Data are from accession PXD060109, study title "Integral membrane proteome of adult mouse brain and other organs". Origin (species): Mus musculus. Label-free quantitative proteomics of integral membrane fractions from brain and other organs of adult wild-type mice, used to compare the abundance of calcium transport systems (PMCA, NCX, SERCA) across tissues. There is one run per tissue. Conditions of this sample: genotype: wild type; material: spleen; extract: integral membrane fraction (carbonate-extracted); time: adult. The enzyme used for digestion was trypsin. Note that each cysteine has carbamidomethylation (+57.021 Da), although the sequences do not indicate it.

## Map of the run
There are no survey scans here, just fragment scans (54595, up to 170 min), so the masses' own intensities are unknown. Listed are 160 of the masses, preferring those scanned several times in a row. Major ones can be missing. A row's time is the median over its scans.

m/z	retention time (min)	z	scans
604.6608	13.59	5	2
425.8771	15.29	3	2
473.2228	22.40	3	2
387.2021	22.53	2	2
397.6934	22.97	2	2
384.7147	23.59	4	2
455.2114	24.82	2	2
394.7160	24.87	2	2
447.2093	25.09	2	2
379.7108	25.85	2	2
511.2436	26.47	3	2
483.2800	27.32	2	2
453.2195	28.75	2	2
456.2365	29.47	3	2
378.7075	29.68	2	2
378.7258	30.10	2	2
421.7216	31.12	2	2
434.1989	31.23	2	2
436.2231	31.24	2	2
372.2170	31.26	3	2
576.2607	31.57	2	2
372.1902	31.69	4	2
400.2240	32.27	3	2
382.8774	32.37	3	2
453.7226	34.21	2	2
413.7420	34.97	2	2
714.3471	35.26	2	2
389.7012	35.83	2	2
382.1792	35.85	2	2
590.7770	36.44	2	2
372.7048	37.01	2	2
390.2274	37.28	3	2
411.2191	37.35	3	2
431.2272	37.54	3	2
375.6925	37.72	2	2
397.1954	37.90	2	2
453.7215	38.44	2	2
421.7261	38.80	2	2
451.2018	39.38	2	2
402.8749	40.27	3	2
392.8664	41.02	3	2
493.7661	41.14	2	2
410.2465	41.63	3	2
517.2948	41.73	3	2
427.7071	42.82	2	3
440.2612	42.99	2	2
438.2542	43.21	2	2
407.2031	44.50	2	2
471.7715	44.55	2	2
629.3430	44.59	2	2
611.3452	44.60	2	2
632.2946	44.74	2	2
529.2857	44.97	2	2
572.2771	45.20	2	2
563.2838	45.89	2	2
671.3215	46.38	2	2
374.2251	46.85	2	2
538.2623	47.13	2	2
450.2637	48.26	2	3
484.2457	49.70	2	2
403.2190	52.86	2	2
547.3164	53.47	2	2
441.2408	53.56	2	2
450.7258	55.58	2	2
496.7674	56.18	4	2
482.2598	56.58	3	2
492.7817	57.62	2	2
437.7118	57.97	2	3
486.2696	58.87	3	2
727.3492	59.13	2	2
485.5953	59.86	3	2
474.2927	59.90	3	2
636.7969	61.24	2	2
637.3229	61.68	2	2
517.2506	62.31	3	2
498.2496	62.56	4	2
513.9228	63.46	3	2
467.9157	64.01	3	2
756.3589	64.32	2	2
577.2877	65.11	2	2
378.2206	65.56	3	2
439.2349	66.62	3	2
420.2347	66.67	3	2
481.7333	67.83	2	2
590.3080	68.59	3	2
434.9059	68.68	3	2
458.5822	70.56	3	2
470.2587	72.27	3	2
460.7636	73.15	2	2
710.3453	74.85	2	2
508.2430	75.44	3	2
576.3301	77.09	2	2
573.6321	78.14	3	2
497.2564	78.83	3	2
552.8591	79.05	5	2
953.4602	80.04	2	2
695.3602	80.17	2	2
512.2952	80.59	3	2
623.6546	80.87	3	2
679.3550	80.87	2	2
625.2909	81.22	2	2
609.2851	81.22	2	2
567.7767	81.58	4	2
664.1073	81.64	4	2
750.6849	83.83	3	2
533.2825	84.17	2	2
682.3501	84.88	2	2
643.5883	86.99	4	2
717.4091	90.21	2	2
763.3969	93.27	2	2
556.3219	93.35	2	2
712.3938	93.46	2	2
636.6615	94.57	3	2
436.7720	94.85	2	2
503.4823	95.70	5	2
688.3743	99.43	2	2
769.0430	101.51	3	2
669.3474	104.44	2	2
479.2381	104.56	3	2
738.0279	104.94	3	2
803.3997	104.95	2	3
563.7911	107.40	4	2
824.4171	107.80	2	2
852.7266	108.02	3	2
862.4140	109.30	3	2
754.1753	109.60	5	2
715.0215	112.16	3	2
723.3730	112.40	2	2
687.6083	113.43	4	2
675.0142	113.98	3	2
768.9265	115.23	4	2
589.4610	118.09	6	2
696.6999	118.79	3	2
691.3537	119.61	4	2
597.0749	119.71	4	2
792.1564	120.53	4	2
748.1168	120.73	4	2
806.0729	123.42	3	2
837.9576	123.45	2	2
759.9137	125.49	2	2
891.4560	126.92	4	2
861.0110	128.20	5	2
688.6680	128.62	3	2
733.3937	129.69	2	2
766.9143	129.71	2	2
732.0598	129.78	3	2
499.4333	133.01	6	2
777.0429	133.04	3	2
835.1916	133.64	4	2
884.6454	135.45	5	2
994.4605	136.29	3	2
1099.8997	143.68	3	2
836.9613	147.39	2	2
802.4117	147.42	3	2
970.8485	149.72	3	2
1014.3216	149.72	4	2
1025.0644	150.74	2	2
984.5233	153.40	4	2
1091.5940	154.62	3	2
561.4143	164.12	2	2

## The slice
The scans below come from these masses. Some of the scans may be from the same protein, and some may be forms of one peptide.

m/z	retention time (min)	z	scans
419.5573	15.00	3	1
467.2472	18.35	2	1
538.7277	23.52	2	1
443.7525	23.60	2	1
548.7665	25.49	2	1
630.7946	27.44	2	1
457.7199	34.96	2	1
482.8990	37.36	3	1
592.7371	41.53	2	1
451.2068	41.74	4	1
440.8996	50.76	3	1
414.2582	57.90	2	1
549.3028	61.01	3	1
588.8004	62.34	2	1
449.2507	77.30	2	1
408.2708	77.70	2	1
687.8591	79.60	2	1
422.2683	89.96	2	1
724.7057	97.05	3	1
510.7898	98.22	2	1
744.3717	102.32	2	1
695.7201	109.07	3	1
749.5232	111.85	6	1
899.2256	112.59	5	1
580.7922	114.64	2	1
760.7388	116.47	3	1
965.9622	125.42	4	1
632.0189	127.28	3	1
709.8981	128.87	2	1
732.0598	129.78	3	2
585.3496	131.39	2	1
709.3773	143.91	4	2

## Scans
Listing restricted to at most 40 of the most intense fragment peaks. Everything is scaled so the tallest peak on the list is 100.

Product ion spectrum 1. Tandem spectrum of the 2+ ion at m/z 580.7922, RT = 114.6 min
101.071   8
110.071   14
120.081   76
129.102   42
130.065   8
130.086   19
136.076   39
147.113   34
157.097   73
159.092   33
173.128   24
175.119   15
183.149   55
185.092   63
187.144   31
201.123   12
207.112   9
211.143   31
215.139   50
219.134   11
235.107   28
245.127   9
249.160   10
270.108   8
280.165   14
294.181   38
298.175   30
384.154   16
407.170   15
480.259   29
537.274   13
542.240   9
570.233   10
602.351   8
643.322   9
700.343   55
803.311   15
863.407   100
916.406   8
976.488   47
Match: SPLYGYWFK
Est. probability: 0.99
Labelled peaks: y_1 at 147.113; y_2 at 294.181; y_3 at 480.259; y_4 at 643.322; y_5 at 700.343; y_6 at 863.407; y_7 at 976.488; y_8++ at 537.274; b_2 at 185.092; b_3 at 298.175; y_1-H2O at 129.102; y_1-NH3 at 130.086; b_3-H2O at 280.165; a_2 at 157.097; PL-CO internal at 183.149; PL internal at 211.143; YGY internal at 384.154; GYW internal at 407.170; YGYW internal at 570.233; F immonium at 120.081; Y immonium at 136.076; W immonium at 159.092

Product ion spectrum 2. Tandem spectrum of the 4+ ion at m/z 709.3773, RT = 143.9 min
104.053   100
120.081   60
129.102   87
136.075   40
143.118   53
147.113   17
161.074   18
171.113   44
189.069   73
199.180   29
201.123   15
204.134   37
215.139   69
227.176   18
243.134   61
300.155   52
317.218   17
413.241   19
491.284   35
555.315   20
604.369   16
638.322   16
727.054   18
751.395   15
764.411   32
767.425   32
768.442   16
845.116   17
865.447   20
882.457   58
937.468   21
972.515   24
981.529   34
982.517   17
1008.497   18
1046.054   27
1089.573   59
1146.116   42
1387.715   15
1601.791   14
Match: MGIEILSFTIKDVYDKVDYLSSLGK
Est. probability: 0.99
Labelled peaks: y_1 at 147.113; y_2 at 204.134; y_3 at 317.218; y_5 at 491.284; y_6 at 604.369; y_7 at 767.425; y_8 at 882.457; y_9 at 981.529; y_10++ at 555.315; y_12 at 1387.715; y_14 at 1601.791; y_15++ at 865.447; y_17++ at 972.515; y_18++ at 1046.054; y_19++ at 1089.573; y_20++ at 1146.116; y_20+++ at 764.411; y_22+++ at 845.116; b_2 at 189.069; y_1-H2O at 129.102; a_2 at 161.074; GI-CO internal at 143.118; GI internal at 171.113; IL-CO internal at 199.180; LS internal at 201.123; TI internal at 215.139; IL internal at 227.176; IE internal at 243.134; GIE internal at 300.155; GIEI internal at 413.241; M immonium at 104.053; F immonium at 120.081; Y immonium at 136.075

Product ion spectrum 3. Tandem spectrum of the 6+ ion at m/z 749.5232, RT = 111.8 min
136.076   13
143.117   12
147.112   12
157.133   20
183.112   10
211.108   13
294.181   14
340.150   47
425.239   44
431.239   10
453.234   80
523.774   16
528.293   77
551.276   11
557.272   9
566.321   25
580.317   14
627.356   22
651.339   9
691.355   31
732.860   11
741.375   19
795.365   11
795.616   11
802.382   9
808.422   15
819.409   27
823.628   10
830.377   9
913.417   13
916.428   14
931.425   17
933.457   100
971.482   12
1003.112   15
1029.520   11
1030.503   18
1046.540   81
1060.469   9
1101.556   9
Match: ALCDRDVTVTAIGIGDM(ox)FHETHESENLYSIACDKPQQVR
Est. probability: 0.60
Labelled peaks: y_5 at 627.356; y_9 at 1101.556; y_9++ at 551.276; y_11++ at 651.339; y_12++ at 732.860; y_25+++ at 1003.112; b_7 at 830.377; b_8 at 931.425; b_9 at 1030.503; b_8-H2O at 913.417; b_10-H2O++ at 557.272; a_2 at 157.133; a_7 at 802.382; Y immonium at 136.076

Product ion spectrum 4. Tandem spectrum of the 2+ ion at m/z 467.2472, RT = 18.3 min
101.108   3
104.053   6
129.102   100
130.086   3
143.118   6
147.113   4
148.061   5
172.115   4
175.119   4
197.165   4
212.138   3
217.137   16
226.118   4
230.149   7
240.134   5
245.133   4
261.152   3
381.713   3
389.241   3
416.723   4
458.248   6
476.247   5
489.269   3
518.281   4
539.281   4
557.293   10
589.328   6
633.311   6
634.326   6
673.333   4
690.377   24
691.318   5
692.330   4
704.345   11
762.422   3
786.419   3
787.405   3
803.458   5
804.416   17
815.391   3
Match: TKADEKLE
Est. probability: 0.99
Labelled peaks: y_1 at 148.061; y_3 at 389.241; y_4 at 518.281; y_5 at 633.311; y_6 at 704.345; y_7++ at 416.723; b_2 at 230.149; b_2-H2O at 212.138; prec-H2O++ at 458.248; K immonium at 101.108

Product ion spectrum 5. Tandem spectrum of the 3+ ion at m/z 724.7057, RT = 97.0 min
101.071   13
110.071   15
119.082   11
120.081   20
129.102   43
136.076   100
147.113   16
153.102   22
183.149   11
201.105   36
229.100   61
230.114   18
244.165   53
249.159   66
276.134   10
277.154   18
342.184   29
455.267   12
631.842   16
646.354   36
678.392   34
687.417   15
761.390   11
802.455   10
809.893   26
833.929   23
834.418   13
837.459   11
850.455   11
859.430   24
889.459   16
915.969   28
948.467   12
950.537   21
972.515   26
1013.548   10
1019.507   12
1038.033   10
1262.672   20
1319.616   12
Match: LYTQFQEPYLKDPAAYPK
Est. probability: 0.90
Labelled peaks: y_1 at 147.113; y_2 at 244.165; y_6 at 646.354; y_11 at 1262.672; y_11++ at 631.842; y_14++ at 833.929; b_2 at 277.154; y_1-H2O at 129.102; a_2 at 249.159; TQ internal at 230.114; QF internal at 276.134; Q immonium at 101.071; F immonium at 120.081; Y immonium at 136.076

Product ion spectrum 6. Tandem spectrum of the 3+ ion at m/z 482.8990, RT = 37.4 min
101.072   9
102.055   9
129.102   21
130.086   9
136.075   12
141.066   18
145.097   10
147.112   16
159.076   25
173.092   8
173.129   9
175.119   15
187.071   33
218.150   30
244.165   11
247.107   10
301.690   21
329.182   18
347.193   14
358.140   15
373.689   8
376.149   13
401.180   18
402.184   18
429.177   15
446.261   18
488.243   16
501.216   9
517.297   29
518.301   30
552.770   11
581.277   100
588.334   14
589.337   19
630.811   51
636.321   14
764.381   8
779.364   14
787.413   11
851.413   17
Match: GEVGEEEDGRTIR
Est. probability: 0.99
Labelled peaks: y_1 at 175.119; y_5++ at 301.690; y_8++ at 488.243; y_9++ at 552.770; y_10++ at 581.277; y_11++ at 630.811; b_2 at 187.071; a_2 at 159.076; E immonium at 102.055

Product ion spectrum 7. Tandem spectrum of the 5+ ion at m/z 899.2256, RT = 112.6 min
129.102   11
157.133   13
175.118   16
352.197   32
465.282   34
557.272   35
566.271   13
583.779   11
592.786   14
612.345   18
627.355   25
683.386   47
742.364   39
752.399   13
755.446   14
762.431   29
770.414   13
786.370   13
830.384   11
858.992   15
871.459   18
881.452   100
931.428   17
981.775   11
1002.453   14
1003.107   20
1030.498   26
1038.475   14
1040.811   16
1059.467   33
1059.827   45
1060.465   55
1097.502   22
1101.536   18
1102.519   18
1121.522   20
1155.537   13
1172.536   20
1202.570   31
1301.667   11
Match: ALCDRDVTVTAIGIGDM(ox)FHETHESENLYSIACDKPQQVR
Est. probability: 0.90
Labelled peaks: y_1 at 175.118; y_5 at 627.355; y_6 at 755.446; y_9 at 1101.536; y_11 at 1301.667; y_25+++ at 1003.107; y_26+++ at 1040.811; y_27+++ at 1059.827; y_28+++ at 1097.502; b_7 at 830.384; b_8 at 931.428; b_9 at 1030.498; b_10++ at 566.271; b_11 at 1202.570; b_10-H2O++ at 557.272; b_11-H2O++ at 592.786; a_2 at 157.133

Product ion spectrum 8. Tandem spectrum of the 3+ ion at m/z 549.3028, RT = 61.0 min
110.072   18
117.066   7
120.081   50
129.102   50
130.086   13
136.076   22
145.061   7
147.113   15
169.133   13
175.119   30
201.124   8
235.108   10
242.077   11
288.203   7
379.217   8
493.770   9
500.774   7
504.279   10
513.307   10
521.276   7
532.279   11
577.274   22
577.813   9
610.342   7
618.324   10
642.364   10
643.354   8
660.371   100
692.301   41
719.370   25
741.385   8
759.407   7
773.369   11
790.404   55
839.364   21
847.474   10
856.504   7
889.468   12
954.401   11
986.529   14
Match: KPSLSFPVATNNKDK
Est. probability: 0.99
Labelled peaks: y_1 at 147.113; y_4 at 504.279; y_5 at 618.324; y_6 at 719.370; y_7 at 790.404; y_8 at 889.468; y_9 at 986.529; y_9++ at 493.770; y_14++ at 759.407; b_5 at 513.307; b_6 at 660.371; b_7++ at 379.217; b_8 at 856.504; y_1-H2O at 129.102; y_1-NH3 at 130.086; y_7-NH3 at 773.369; b_6-H2O at 642.364; b_6-NH3 at 643.354; b_14-H2O++ at 741.385; SL internal at 201.124; SF internal at 235.108; PSLSF internal at 532.279; F immonium at 120.081

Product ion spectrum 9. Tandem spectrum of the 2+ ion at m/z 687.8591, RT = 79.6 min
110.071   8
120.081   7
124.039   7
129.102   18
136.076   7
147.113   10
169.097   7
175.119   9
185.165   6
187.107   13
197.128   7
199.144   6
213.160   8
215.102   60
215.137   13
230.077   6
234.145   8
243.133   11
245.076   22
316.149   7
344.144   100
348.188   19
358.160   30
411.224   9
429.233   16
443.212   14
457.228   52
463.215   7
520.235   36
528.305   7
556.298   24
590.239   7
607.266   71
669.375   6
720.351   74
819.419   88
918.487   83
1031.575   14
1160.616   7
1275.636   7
Match: VDEIVVLSGDNSK
Est. probability: 0.99
Labelled peaks: y_1 at 147.113; y_2 at 234.145; y_3 at 348.188; y_4 at 463.215; y_5 at 520.235; y_6 at 607.266; y_7 at 720.351; y_8 at 819.419; y_9 at 918.487; y_10 at 1031.575; y_11 at 1160.616; y_12 at 1275.636; b_2 at 215.102; b_3 at 344.144; b_4 at 457.228; b_5 at 556.298; y_1-H2O at 129.102; y_6-NH3 at 590.239; a_2 at 187.107; a_3 at 316.149; a_4 at 429.233; a_5 at 528.305; IV-CO internal at 185.165; VV internal at 199.144; IV internal at 213.160; EI-CO internal at 215.137; DN internal at 230.077; EI internal at 243.133; DE internal at 245.076; DEI internal at 358.160

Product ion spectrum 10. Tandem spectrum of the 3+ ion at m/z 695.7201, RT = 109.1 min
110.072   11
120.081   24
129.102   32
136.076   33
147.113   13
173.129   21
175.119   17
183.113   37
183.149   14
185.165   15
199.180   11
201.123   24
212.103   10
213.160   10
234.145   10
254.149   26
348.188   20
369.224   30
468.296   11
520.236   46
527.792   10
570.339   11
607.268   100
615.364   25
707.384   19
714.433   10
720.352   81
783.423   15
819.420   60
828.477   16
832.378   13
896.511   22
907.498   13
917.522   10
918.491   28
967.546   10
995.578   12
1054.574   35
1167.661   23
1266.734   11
Relative to scan 9, this peptide measures about 710.43 Da heavier. Shared peaks include scan 9's y_1, y_2, y_3, y_5, y_6, y_7, y_8 and y_9. Shifted by that mass: scan 9's b_3 to 1054.574 (b_10 here), b_4 to 1167.661 (b_11 here), b_5 to 1266.734 (b_12 here).
Match: ISAPLTKVDEIVVLSGDNSK
Est. probability: 0.99
Labelled peaks: y_1 at 147.113; y_2 at 234.145; y_3 at 348.188; y_5 at 520.236; y_6 at 607.268; y_7 at 720.352; y_8 at 819.420; y_9 at 918.491; y_17++ at 907.498; b_2 at 201.123; b_10 at 1054.574; b_10++ at 527.792; b_11 at 1167.661; b_12 at 1266.734; y_1-H2O at 129.102; b_2-H2O at 183.113; b_3-H2O at 254.149; a_2 at 173.129; IV-CO internal at 185.165; IV internal at 213.160

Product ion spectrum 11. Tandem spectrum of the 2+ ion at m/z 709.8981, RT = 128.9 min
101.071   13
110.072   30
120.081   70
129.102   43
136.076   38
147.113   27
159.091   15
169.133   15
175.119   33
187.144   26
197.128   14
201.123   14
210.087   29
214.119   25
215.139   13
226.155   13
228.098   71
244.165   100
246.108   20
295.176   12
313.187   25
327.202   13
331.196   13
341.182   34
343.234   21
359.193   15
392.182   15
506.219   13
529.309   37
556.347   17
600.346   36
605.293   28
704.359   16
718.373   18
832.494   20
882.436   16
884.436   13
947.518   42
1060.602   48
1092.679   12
Match: GSTILDYINVVPK
Est. probability: 0.99
Labelled peaks: y_1 at 147.113; y_2 at 244.165; y_3 at 343.234; y_5 at 556.347; y_7 at 832.494; y_8 at 947.518; y_9 at 1060.602; b_3 at 246.108; b_4 at 359.193; y_1-H2O at 129.102; y_2-H2O at 226.155; b_3-H2O at 228.098; b_4-H2O at 341.182; a_4 at 331.196; VP-CO internal at 169.133; TI-CO internal at 187.144; VP internal at 197.128; NV internal at 214.119; TI internal at 215.139; NVV internal at 313.187; INV internal at 327.202; LDY internal at 392.182; Y immonium at 136.076

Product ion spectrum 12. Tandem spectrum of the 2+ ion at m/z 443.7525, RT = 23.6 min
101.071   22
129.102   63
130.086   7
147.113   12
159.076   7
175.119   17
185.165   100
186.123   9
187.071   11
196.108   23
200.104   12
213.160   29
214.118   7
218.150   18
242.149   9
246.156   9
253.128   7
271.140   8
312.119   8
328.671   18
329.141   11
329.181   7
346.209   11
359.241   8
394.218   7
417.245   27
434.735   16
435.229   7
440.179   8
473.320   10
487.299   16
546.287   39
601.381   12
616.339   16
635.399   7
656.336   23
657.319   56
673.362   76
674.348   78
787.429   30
Match: VLQEAQAK
Est. probability: 0.99
Labelled peaks: y_1 at 147.113; y_2 at 218.150; y_3 at 346.209; y_4 at 417.245; y_5 at 546.287; y_6 at 674.348; y_7 at 787.429; y_7++ at 394.218; b_2 at 213.160; y_1-H2O at 129.102; y_1-NH3 at 130.086; y_3-NH3 at 329.181; y_6-H2O at 656.336; y_6-NH3 at 657.319; y_6-H2O++ at 328.671; a_2 at 185.165; AQ internal at 200.104; LQ internal at 242.149; AQA internal at 271.140; Q immonium at 101.071

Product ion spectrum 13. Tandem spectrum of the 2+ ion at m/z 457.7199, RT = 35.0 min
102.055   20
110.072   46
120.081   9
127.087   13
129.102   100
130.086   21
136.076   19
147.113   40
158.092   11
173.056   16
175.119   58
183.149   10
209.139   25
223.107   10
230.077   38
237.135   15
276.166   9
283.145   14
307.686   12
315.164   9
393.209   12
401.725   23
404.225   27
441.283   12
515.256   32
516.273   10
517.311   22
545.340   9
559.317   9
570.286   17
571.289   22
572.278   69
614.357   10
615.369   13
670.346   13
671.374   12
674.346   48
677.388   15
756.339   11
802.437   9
Match: DGGLGPAGDR
Est. probability: 0.99
Labelled peaks: y_1 at 175.119; y_5 at 515.256; y_6 at 572.278; b_2 at 173.056; b_3 at 230.077; y_1-NH3 at 158.092

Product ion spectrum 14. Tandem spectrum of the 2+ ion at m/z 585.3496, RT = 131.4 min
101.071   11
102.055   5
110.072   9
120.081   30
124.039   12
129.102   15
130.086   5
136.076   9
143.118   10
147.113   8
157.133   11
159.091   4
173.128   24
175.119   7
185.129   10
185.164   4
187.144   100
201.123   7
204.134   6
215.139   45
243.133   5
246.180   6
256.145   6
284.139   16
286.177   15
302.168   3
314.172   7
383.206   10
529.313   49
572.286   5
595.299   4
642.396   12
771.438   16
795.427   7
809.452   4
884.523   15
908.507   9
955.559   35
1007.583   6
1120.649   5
Match: TLALELPWVK
Est. probability: 0.99
Labelled peaks: y_1 at 147.113; y_2 at 246.180; y_4 at 529.313; y_5 at 642.396; y_6 at 771.438; y_7 at 884.523; y_8 at 955.559; b_2 at 215.139; b_3 at 286.177; y_1-H2O at 129.102; y_1-NH3 at 130.086; a_2 at 187.144; LA-CO internal at 157.133; LA internal at 185.129; LE internal at 243.133; PW-CO internal at 256.145; PW internal at 284.139; ALE internal at 314.172; PWV internal at 383.206; E immonium at 102.055; W immonium at 159.091

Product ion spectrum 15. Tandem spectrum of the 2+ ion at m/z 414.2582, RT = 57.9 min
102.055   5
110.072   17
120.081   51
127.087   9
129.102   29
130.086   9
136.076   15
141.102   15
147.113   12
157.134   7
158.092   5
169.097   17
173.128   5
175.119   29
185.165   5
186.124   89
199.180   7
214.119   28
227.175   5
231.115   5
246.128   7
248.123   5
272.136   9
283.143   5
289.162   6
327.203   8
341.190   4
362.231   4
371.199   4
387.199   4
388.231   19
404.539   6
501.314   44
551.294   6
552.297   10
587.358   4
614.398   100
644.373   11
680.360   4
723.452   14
Match: NVLLVNR
Est. probability: 0.99
Labelled peaks: y_1 at 175.119; y_2 at 289.162; y_3 at 388.231; y_4 at 501.314; y_5 at 614.398; b_2 at 214.119; b_3 at 327.203; y_1-NH3 at 158.092; y_2-NH3 at 272.136; a_2 at 186.124; LL-CO internal at 199.180; LL internal at 227.175

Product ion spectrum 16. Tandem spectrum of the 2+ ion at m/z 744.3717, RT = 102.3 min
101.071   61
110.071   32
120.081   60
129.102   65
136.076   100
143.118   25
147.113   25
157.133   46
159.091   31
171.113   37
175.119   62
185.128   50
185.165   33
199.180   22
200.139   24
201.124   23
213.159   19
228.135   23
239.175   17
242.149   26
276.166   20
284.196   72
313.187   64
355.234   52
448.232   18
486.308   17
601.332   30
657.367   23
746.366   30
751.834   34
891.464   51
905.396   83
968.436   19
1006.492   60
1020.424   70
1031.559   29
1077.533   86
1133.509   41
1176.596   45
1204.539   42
Match: GLIALDCPAELCR
Est. probability: 0.99
Labelled peaks: y_1 at 175.119; y_3 at 448.232; y_7 at 905.396; y_8 at 1020.424; y_9 at 1133.509; y_10 at 1204.539; b_2 at 171.113; b_3 at 284.196; b_4 at 355.234; a_2 at 143.118

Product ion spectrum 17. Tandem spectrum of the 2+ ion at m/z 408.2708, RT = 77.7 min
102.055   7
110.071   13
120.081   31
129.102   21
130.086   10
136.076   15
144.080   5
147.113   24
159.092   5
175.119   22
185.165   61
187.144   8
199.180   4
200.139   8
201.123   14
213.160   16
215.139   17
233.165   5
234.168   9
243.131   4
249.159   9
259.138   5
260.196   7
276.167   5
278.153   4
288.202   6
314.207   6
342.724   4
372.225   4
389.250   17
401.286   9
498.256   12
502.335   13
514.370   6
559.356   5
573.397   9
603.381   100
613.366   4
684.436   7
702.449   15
Match: LVTLLTR
Est. probability: 0.99
Labelled peaks: y_1 at 175.119; y_2 at 276.167; y_3 at 389.250; y_4 at 502.335; y_5 at 603.381; y_6 at 702.449; b_2 at 213.160; b_3 at 314.207; y_2-NH3 at 259.138; y_3-NH3 at 372.225; y_6-H2O at 684.436; y_6-H2O++ at 342.724; a_2 at 185.165; TL-CO internal at 187.144; VT internal at 201.123; TL internal at 215.139

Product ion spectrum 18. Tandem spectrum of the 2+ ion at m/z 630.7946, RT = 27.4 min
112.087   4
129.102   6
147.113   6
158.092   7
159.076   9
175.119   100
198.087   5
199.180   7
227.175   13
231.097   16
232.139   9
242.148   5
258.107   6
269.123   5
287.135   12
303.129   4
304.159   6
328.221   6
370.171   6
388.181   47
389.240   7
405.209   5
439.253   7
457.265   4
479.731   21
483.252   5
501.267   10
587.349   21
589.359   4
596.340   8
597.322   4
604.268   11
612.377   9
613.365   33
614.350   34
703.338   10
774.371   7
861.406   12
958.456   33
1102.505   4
Match: ASGSPSAVQEDGR
Est. probability: 0.99
Labelled peaks: y_1 at 175.119; y_2 at 232.139; y_5 at 604.268; y_6 at 703.338; y_7 at 774.371; y_8 at 861.406; y_9 at 958.456; y_9++ at 479.731; y_11 at 1102.505; b_2 at 159.076; b_4 at 303.129; y_1-NH3 at 158.092; b_3-H2O at 198.087; QE internal at 258.107; PSAVQ internal at 483.252; R-NH3 immonium at 112.087

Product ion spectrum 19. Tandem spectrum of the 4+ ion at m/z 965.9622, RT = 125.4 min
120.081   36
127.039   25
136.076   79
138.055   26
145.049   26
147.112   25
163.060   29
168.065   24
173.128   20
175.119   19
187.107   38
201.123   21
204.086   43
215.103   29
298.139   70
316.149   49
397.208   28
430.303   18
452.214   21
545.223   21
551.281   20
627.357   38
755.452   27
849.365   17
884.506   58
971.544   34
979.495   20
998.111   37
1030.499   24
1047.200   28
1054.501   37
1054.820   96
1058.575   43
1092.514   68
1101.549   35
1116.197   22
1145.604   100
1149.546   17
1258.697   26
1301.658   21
Compared with scan 7, the neutral mass is about 631.27 Da lighter. Shared peaks include scan 7's y_1, y_5, y_6, y_9 and y_11.
Match: DVTVTAIGIGDMFHETHESENLYSIACDKPQQVR
Est. probability: 0.90
Labelled peaks: y_1 at 175.119; y_5 at 627.357; y_6 at 755.452; y_8 at 1030.499; y_9 at 1101.549; y_9++ at 551.281; y_11 at 1301.658; y_27+++ at 1054.501; y_30+++ at 1149.546; b_2 at 215.103; b_3 at 316.149; b_3-H2O at 298.139; b_4-H2O at 397.208; a_2 at 187.107; F immonium at 120.081; Y immonium at 136.076

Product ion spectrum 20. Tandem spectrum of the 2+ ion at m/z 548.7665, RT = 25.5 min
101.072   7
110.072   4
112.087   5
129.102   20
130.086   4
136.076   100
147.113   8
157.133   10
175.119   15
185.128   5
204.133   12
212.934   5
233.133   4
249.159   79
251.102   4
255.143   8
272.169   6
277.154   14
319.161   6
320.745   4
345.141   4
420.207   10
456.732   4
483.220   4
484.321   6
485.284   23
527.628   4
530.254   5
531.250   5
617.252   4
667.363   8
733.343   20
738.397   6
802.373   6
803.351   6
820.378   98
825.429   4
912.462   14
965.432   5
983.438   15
Match: LYSGQQTDGK
Est. probability: 0.99
Labelled peaks: y_1 at 147.113; y_2 at 204.133; y_3 at 319.161; y_4 at 420.207; y_7 at 733.343; y_8 at 820.378; y_9 at 983.438; b_2 at 277.154; y_1-H2O at 129.102; y_1-NH3 at 130.086; y_5-H2O at 530.254; y_8-H2O at 802.373; y_8-NH3 at 803.351; y_9-H2O at 965.432; y_9-H2O++ at 483.220; b_5-H2O at 531.250; a_2 at 249.159; YS internal at 251.102; QTD internal at 345.141; Q immonium at 101.072; Y immonium at 136.076
Apparently also in the isolation window: ALSSAGQHVAR, charge 2, m/z 548.80; its peaks: y_1 at 175.119; b_2 at 185.128; y_6 at 667.363; y_7 at 738.397; y_8 at 825.429; y_9 at 912.462

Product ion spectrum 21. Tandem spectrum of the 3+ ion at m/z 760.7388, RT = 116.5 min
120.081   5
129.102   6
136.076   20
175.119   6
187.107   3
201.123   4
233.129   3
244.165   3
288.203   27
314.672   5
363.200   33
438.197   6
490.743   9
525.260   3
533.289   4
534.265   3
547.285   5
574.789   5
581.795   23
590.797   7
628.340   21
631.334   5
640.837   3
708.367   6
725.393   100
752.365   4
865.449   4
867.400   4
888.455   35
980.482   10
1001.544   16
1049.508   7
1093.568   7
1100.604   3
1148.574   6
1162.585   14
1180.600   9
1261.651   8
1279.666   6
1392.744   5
Match: LGSQQHTLDLSVLYPPQDLR
Est. probability: 0.99
Labelled peaks: y_1 at 175.119; y_2 at 288.203; y_5 at 628.340; y_5++ at 314.672; y_6 at 725.393; y_6++ at 363.200; y_7 at 888.455; y_8 at 1001.544; y_9 at 1100.604; y_12++ at 708.367; b_7 at 752.365; b_8 at 865.449; b_9 at 980.482; b_9++ at 490.743; b_10 at 1093.568; b_10++ at 547.285; b_11 at 1180.600; b_11++ at 590.797; b_12 at 1279.666; b_13 at 1392.744; b_11-H2O at 1162.585; b_11-H2O++ at 581.795; b_12-H2O at 1261.651; b_12-H2O++ at 631.334; SV internal at 187.107; LS internal at 201.123; PPQD internal at 438.197; Y immonium at 136.076

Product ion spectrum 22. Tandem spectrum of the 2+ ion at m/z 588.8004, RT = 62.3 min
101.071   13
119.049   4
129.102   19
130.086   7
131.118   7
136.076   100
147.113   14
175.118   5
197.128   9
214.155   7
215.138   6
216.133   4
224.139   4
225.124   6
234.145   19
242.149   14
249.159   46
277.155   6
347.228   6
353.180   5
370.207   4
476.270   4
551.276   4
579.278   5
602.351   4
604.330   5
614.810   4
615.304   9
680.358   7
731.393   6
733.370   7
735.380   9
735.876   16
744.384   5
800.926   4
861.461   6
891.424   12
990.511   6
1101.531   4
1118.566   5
Match: ATICEAAALEK
Est. probability: 0.90
Labelled peaks: y_1 at 147.113; y_6 at 602.351; y_7 at 731.393; y_8 at 891.424; y_1-H2O at 129.102; y_1-NH3 at 130.086
Apparently also in the isolation window: YLQLQQEKEQELSK, charge 3, m/z 588.64; its peaks: y_2 at 234.145; b_2 at 277.155; y_3 at 347.228; y_4 at 476.270; y_5 at 604.330; y_6 at 733.370; y_8 at 990.511; y_9 at 1118.566

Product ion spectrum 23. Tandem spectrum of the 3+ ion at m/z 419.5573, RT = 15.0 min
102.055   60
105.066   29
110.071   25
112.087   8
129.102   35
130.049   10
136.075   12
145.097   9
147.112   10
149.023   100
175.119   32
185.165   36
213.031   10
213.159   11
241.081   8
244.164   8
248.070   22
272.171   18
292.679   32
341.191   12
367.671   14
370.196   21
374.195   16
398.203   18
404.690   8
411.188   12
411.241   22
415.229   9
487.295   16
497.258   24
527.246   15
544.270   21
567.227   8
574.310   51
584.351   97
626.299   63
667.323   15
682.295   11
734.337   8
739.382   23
Match: KGTQEEPSRPK
Est. probability: 0.99
Labelled peaks: y_1 at 147.112; y_2 at 244.164; y_4 at 487.295; y_5 at 584.351; y_5++ at 292.679; b_4 at 415.229; b_5 at 544.270; y_1-H2O at 129.102; b_4-NH3 at 398.203; b_5-NH3 at 527.246; PSR internal at 341.191; E immonium at 102.055; R-NH3 immonium at 112.087

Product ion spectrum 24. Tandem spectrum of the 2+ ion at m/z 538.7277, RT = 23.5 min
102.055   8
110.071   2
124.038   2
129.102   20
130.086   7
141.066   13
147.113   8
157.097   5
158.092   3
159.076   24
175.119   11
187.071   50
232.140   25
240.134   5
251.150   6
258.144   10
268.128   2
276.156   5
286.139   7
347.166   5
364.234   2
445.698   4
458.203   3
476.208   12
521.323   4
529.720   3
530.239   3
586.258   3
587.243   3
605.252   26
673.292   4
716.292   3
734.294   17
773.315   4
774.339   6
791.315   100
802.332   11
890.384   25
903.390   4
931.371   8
Against scan 6, the neutral mass is about 370.23 Da lighter. Recurring here: scan 6's b_2 and y_1. Shifted by that mass, divided by the ion's charge: scan 6's y_11++ to 445.698 (y_8++ here).
Match: GEVGEEEDGR
Est. probability: 0.99
Labelled peaks: y_1 at 175.119; y_2 at 232.140; y_3 at 347.166; y_4 at 476.208; y_5 at 605.252; y_6 at 734.294; y_7 at 791.315; y_8 at 890.384; y_8++ at 445.698; b_2 at 187.071; b_3 at 286.139; y_1-NH3 at 158.092; y_4-H2O at 458.203; y_5-H2O at 587.243; b_3-H2O at 268.128; a_2 at 159.076; a_3 at 258.144; prec-H2O++ at 529.720; VG-CO internal at 129.102; VG internal at 157.097; E immonium at 102.055

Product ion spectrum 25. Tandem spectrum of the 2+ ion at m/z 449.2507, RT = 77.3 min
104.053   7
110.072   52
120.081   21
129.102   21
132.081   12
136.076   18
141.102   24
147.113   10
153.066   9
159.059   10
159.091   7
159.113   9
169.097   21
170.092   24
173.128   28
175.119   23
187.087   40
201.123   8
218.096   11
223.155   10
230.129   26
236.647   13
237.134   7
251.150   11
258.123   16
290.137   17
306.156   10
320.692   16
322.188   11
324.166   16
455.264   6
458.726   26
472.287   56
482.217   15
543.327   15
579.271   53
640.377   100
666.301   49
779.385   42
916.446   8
Match: AWPAPSLR
Est. probability: 0.99
Labelled peaks: y_1 at 175.119; y_4 at 472.287; y_4++ at 236.647; y_5 at 543.327; y_6 at 640.377; y_6++ at 320.692; b_2 at 258.123; y_4-NH3 at 455.264; a_2 at 230.129; W immonium at 159.091
Apparently also in the isolation window: NMSVHLSPCFR, charge 3, m/z 449.88; its peaks: y_2 at 322.188; y_3 at 482.217; y_4 at 579.271; y_5 at 666.301; y_6 at 779.385; y_7 at 916.446

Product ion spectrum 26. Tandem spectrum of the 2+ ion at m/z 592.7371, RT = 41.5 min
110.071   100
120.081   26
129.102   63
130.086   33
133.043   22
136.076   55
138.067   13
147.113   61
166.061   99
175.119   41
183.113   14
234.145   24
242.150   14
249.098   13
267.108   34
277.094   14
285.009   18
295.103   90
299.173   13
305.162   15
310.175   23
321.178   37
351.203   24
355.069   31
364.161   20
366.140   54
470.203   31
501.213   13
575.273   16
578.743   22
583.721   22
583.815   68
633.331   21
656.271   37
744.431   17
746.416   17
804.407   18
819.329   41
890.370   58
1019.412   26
Match: (fo)-HEAYGECYK
Est. probability: 0.90
Labelled peaks: y_1 at 147.113; y_2 at 310.175; y_3 at 470.203; y_5 at 656.271; y_6 at 819.329; y_7 at 890.370; y_8 at 1019.412; b_1 at 166.061; b_2 at 295.103; b_3 at 366.140; y_1-H2O at 129.102; y_1-NH3 at 130.086; b_2-H2O at 277.094; a_1 at 138.067; a_2 at 267.108; H immonium at 110.071; C(cam) immonium at 133.043; Y immonium at 136.076

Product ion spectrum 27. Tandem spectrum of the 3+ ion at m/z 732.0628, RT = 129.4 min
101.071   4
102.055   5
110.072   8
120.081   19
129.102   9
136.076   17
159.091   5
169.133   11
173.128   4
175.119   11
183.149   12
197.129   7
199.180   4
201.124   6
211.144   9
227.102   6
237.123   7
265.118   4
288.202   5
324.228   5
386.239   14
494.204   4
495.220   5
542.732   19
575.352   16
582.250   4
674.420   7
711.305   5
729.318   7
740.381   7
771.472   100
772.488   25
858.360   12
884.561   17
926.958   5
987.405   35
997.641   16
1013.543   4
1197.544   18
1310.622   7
Match: VEHESFEEPILLPVTLSVR
Est. probability: 0.99
Labelled peaks: y_1 at 175.119; y_5 at 575.352; y_6 at 674.420; y_7 at 771.472; y_7++ at 386.239; y_8 at 884.561; y_9 at 997.641; b_4 at 495.220; b_5 at 582.250; b_6 at 729.318; b_7 at 858.360; b_8 at 987.405; b_8++ at 494.204; b_9++ at 542.732; b_10 at 1197.544; b_11 at 1310.622; b_6-H2O at 711.305; a_2 at 201.124; PV-CO internal at 169.133; PI-CO internal at 183.149; PV internal at 197.129; PI internal at 211.144; EP internal at 227.102; PIL internal at 324.228; E immonium at 102.055; H immonium at 110.072; F immonium at 120.081

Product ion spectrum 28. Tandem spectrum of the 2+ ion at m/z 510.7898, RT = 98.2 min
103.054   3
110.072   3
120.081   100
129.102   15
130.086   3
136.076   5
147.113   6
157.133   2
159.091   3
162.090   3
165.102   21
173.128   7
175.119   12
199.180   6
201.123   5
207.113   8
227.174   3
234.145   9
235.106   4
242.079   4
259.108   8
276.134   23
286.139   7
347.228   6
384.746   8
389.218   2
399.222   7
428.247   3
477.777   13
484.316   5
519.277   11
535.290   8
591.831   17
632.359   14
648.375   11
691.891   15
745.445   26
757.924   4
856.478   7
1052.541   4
Match: FQLLGDISK
Est. probability: 0.99
Labelled peaks: y_1 at 147.113; y_2 at 234.145; y_3 at 347.228; y_5 at 519.277; y_6 at 632.359; y_7 at 745.445; b_2 at 276.134; b_3 at 389.218; y_1-H2O at 129.102; y_1-NH3 at 130.086; y_8-NH3 at 856.478; y_8-H2O++ at 428.247; b_2-NH3 at 259.108; IS-CO internal at 173.128; LL-CO internal at 199.180; IS internal at 201.123; LL internal at 227.174; LGD internal at 286.139; LLGD internal at 399.222; F immonium at 120.081

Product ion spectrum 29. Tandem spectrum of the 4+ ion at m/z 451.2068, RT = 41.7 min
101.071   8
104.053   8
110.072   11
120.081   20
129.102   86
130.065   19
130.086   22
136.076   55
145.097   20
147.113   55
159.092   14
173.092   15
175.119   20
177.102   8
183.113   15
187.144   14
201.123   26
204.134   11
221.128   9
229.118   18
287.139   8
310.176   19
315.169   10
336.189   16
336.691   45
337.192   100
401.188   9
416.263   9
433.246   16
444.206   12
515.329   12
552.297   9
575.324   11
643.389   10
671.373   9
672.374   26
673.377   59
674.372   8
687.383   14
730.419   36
Match: unidentified

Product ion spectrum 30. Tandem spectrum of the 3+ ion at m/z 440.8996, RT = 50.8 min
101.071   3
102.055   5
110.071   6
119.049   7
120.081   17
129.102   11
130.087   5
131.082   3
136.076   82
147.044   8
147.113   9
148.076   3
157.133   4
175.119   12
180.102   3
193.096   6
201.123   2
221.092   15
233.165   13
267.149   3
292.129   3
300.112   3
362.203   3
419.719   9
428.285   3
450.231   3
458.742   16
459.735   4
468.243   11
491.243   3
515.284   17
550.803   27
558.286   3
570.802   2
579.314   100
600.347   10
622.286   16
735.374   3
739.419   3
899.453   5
Match: YGAICRPLQSR
Est. probability: 0.99
Labelled peaks: y_1 at 175.119; y_5 at 600.347; y_7++ at 458.742; y_8++ at 515.284; y_9++ at 550.803; y_10++ at 579.314; b_2 at 221.092; b_3 at 292.129; y_6-NH3 at 739.419; y_7-NH3 at 899.453; y_7-NH3++ at 450.231; y_10-NH3++ at 570.802; a_2 at 193.096; Q immonium at 101.071; Y immonium at 136.076

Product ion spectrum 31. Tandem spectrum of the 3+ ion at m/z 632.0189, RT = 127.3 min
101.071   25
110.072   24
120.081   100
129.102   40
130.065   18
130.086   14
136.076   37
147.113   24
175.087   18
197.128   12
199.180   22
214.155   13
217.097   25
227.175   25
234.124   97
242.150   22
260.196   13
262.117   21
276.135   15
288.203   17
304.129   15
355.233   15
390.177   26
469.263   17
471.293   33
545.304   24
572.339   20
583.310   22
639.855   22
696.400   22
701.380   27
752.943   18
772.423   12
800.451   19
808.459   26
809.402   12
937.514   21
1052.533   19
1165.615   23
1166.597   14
Match: NFQLLILDHVETPNLK
Est. probability: 0.99
Labelled peaks: y_1 at 147.113; y_2 at 260.196; y_4 at 471.293; y_5 at 572.339; y_6 at 701.380; y_7 at 800.451; y_8 at 937.514; y_8++ at 469.263; y_9 at 1052.533; y_10 at 1165.615; y_10++ at 583.310; y_11++ at 639.855; y_12++ at 696.400; y_13++ at 752.943; b_2 at 262.117; b_3 at 390.177; y_1-H2O at 129.102; y_1-NH3 at 130.086; y_14-NH3++ at 808.459; b_14-NH3++ at 809.402; a_2 at 234.124; LL-CO internal at 199.180; QL-CO internal at 214.155; LL internal at 227.175; QL internal at 242.150; FQ internal at 276.135; QLL internal at 355.233; Q immonium at 101.071; H immonium at 110.072; F immonium at 120.081

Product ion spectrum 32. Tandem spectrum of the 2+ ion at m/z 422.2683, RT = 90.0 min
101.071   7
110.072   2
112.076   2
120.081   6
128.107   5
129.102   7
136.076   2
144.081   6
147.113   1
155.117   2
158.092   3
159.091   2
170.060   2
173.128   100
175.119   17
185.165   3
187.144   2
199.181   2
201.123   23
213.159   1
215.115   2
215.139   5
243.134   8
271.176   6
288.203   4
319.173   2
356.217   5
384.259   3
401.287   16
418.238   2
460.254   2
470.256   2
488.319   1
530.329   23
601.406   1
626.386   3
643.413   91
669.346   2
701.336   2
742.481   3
Match: TVLEILR
Est. probability: 0.99
Labelled peaks: y_1 at 175.119; y_2 at 288.203; y_3 at 401.287; y_4 at 530.329; y_5 at 643.413; y_6 at 742.481; b_2 at 201.123; y_1-NH3 at 158.092; y_2-NH3 at 271.176; y_3-NH3 at 384.259; y_5-NH3 at 626.386; a_2 at 173.128; VL-CO internal at 185.165; VL internal at 213.159; LE-CO internal at 215.139; LE internal at 243.134; LEI internal at 356.217

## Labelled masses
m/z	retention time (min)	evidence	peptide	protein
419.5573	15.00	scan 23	KGTQEEPSRPK	Siglec10
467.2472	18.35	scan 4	TKADEKLE	Tm6sf1
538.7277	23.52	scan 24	GEVGEEEDGR	Cckar
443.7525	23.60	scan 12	VLQEAQAK	Tm6sf1
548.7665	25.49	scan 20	LYSGQQTDGK	Zap70
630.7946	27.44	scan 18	ASGSPSAVQEDGR	Cd244
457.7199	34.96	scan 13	DGGLGPAGDR	Dok3
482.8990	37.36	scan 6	GEVGEEEDGRTIR	Cckar
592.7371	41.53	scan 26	(fo)-HEAYGECYK	Col6a2
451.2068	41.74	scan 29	not assigned	-
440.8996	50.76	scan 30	YGAICRPLQSR	Cckar
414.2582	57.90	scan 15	NVLLVNR	Zap70
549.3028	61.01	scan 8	KPSLSFPVATNNKDK	Siglec10
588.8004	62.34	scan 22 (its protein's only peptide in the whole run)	ATICEAAALEK	Zdhhc18 (rests on one peptide)
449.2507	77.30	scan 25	AWPAPSLR	Siglec10 (or a close relative)
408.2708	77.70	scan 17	LVTLLTR	Dok3
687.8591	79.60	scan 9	VDEIVVLSGDNSK	Flot2
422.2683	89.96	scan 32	TVLEILR	Siglec10
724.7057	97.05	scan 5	LYTQFQEPYLKDPAAYPK	Tm6sf1
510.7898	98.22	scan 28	FQLLGDISK	Siglec10
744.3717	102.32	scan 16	GLIALDCPAELCR	Tm6sf1
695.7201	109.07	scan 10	ISAPLTKVDEIVVLSGDNSK	Flot2
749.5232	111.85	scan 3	ALCDRDVTVTAIGIGDM(ox)FHETHESENLYSIACDKPQQVR (uncertain)	Col6a2, if the peptide is right
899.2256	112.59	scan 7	ALCDRDVTVTAIGIGDM(ox)FHETHESENLYSIACDKPQQVR	Col6a2
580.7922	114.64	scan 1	SPLYGYWFK	Siglec10
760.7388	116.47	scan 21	LGSQQHTLDLSVLYPPQDLR	Siglec10
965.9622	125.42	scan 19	DVTVTAIGIGDMFHETHESENLYSIACDKPQQVR	Col6a2
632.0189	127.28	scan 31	NFQLLILDHVETPNLK	Cd244
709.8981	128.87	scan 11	GSTILDYINVVPK	Siglec10
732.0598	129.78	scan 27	VEHESFEEPILLPVTLSVR	Nectin2
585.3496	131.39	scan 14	TLALELPWVK	Siglec10
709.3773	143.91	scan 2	MGIEILSFTIKDVYDKVDYLSSLGK	Flot2

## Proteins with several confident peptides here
- Scans 1, 8, 11, 14, 21, 23, 25, 28 and 32: 9 peptides of Sialic acid-binding Ig-like lectin 10 (Siglec10, Q80ZE3). These scans cover residues 55-63, 67-81, 91-99, 300-309, 324-343, 352-358, 463-470, 570-580 and 584-596 of its 688 residues. 1 of the peptides could also come from a close relative.
- Scans 2, 9 and 10: 3 peptides of Flotillin-2 (Flot2, Q60634). These scans cover residues 145-169 and 371-390 of its 428 residues.
- Scans 4, 5, 12 and 16: 4 peptides of Transmembrane 6 superfamily member 1 (Tm6sf1, P58749). These scans cover residues 202-209, 235-265 and 363-370 of its 370 residues.
- Scans 6, 24 and 30: 3 peptides of Cholecystokinin receptor type A (Cckar, O08786). These scans cover residues 140-150 and 406-418 of its 436 residues.
- Scans 7, 19 and 26: 3 peptides of Collagen alpha-2(VI) chain (Col6a2, Q02788). These scans cover residues 255-263 and 761-799 of its 1034 residues. Scan 3 may belong here too.
- Scans 13 and 17: 2 peptides of Docking protein 3 (Dok3, Q9QZK7). These scans cover residues 50-59 and 426-432 of its 444 residues.
- Scans 15 and 20: 2 peptides of Tyrosine-protein kinase ZAP-70 (Zap70, P43404). These scans cover residues 177-186 and 465-471 of its 618 residues.
- Scans 18 and 31: 2 peptides of Natural killer cell receptor 2B4 (Cd244, Q07763). These scans cover residues 122-137 and 284-296 of its 397 residues.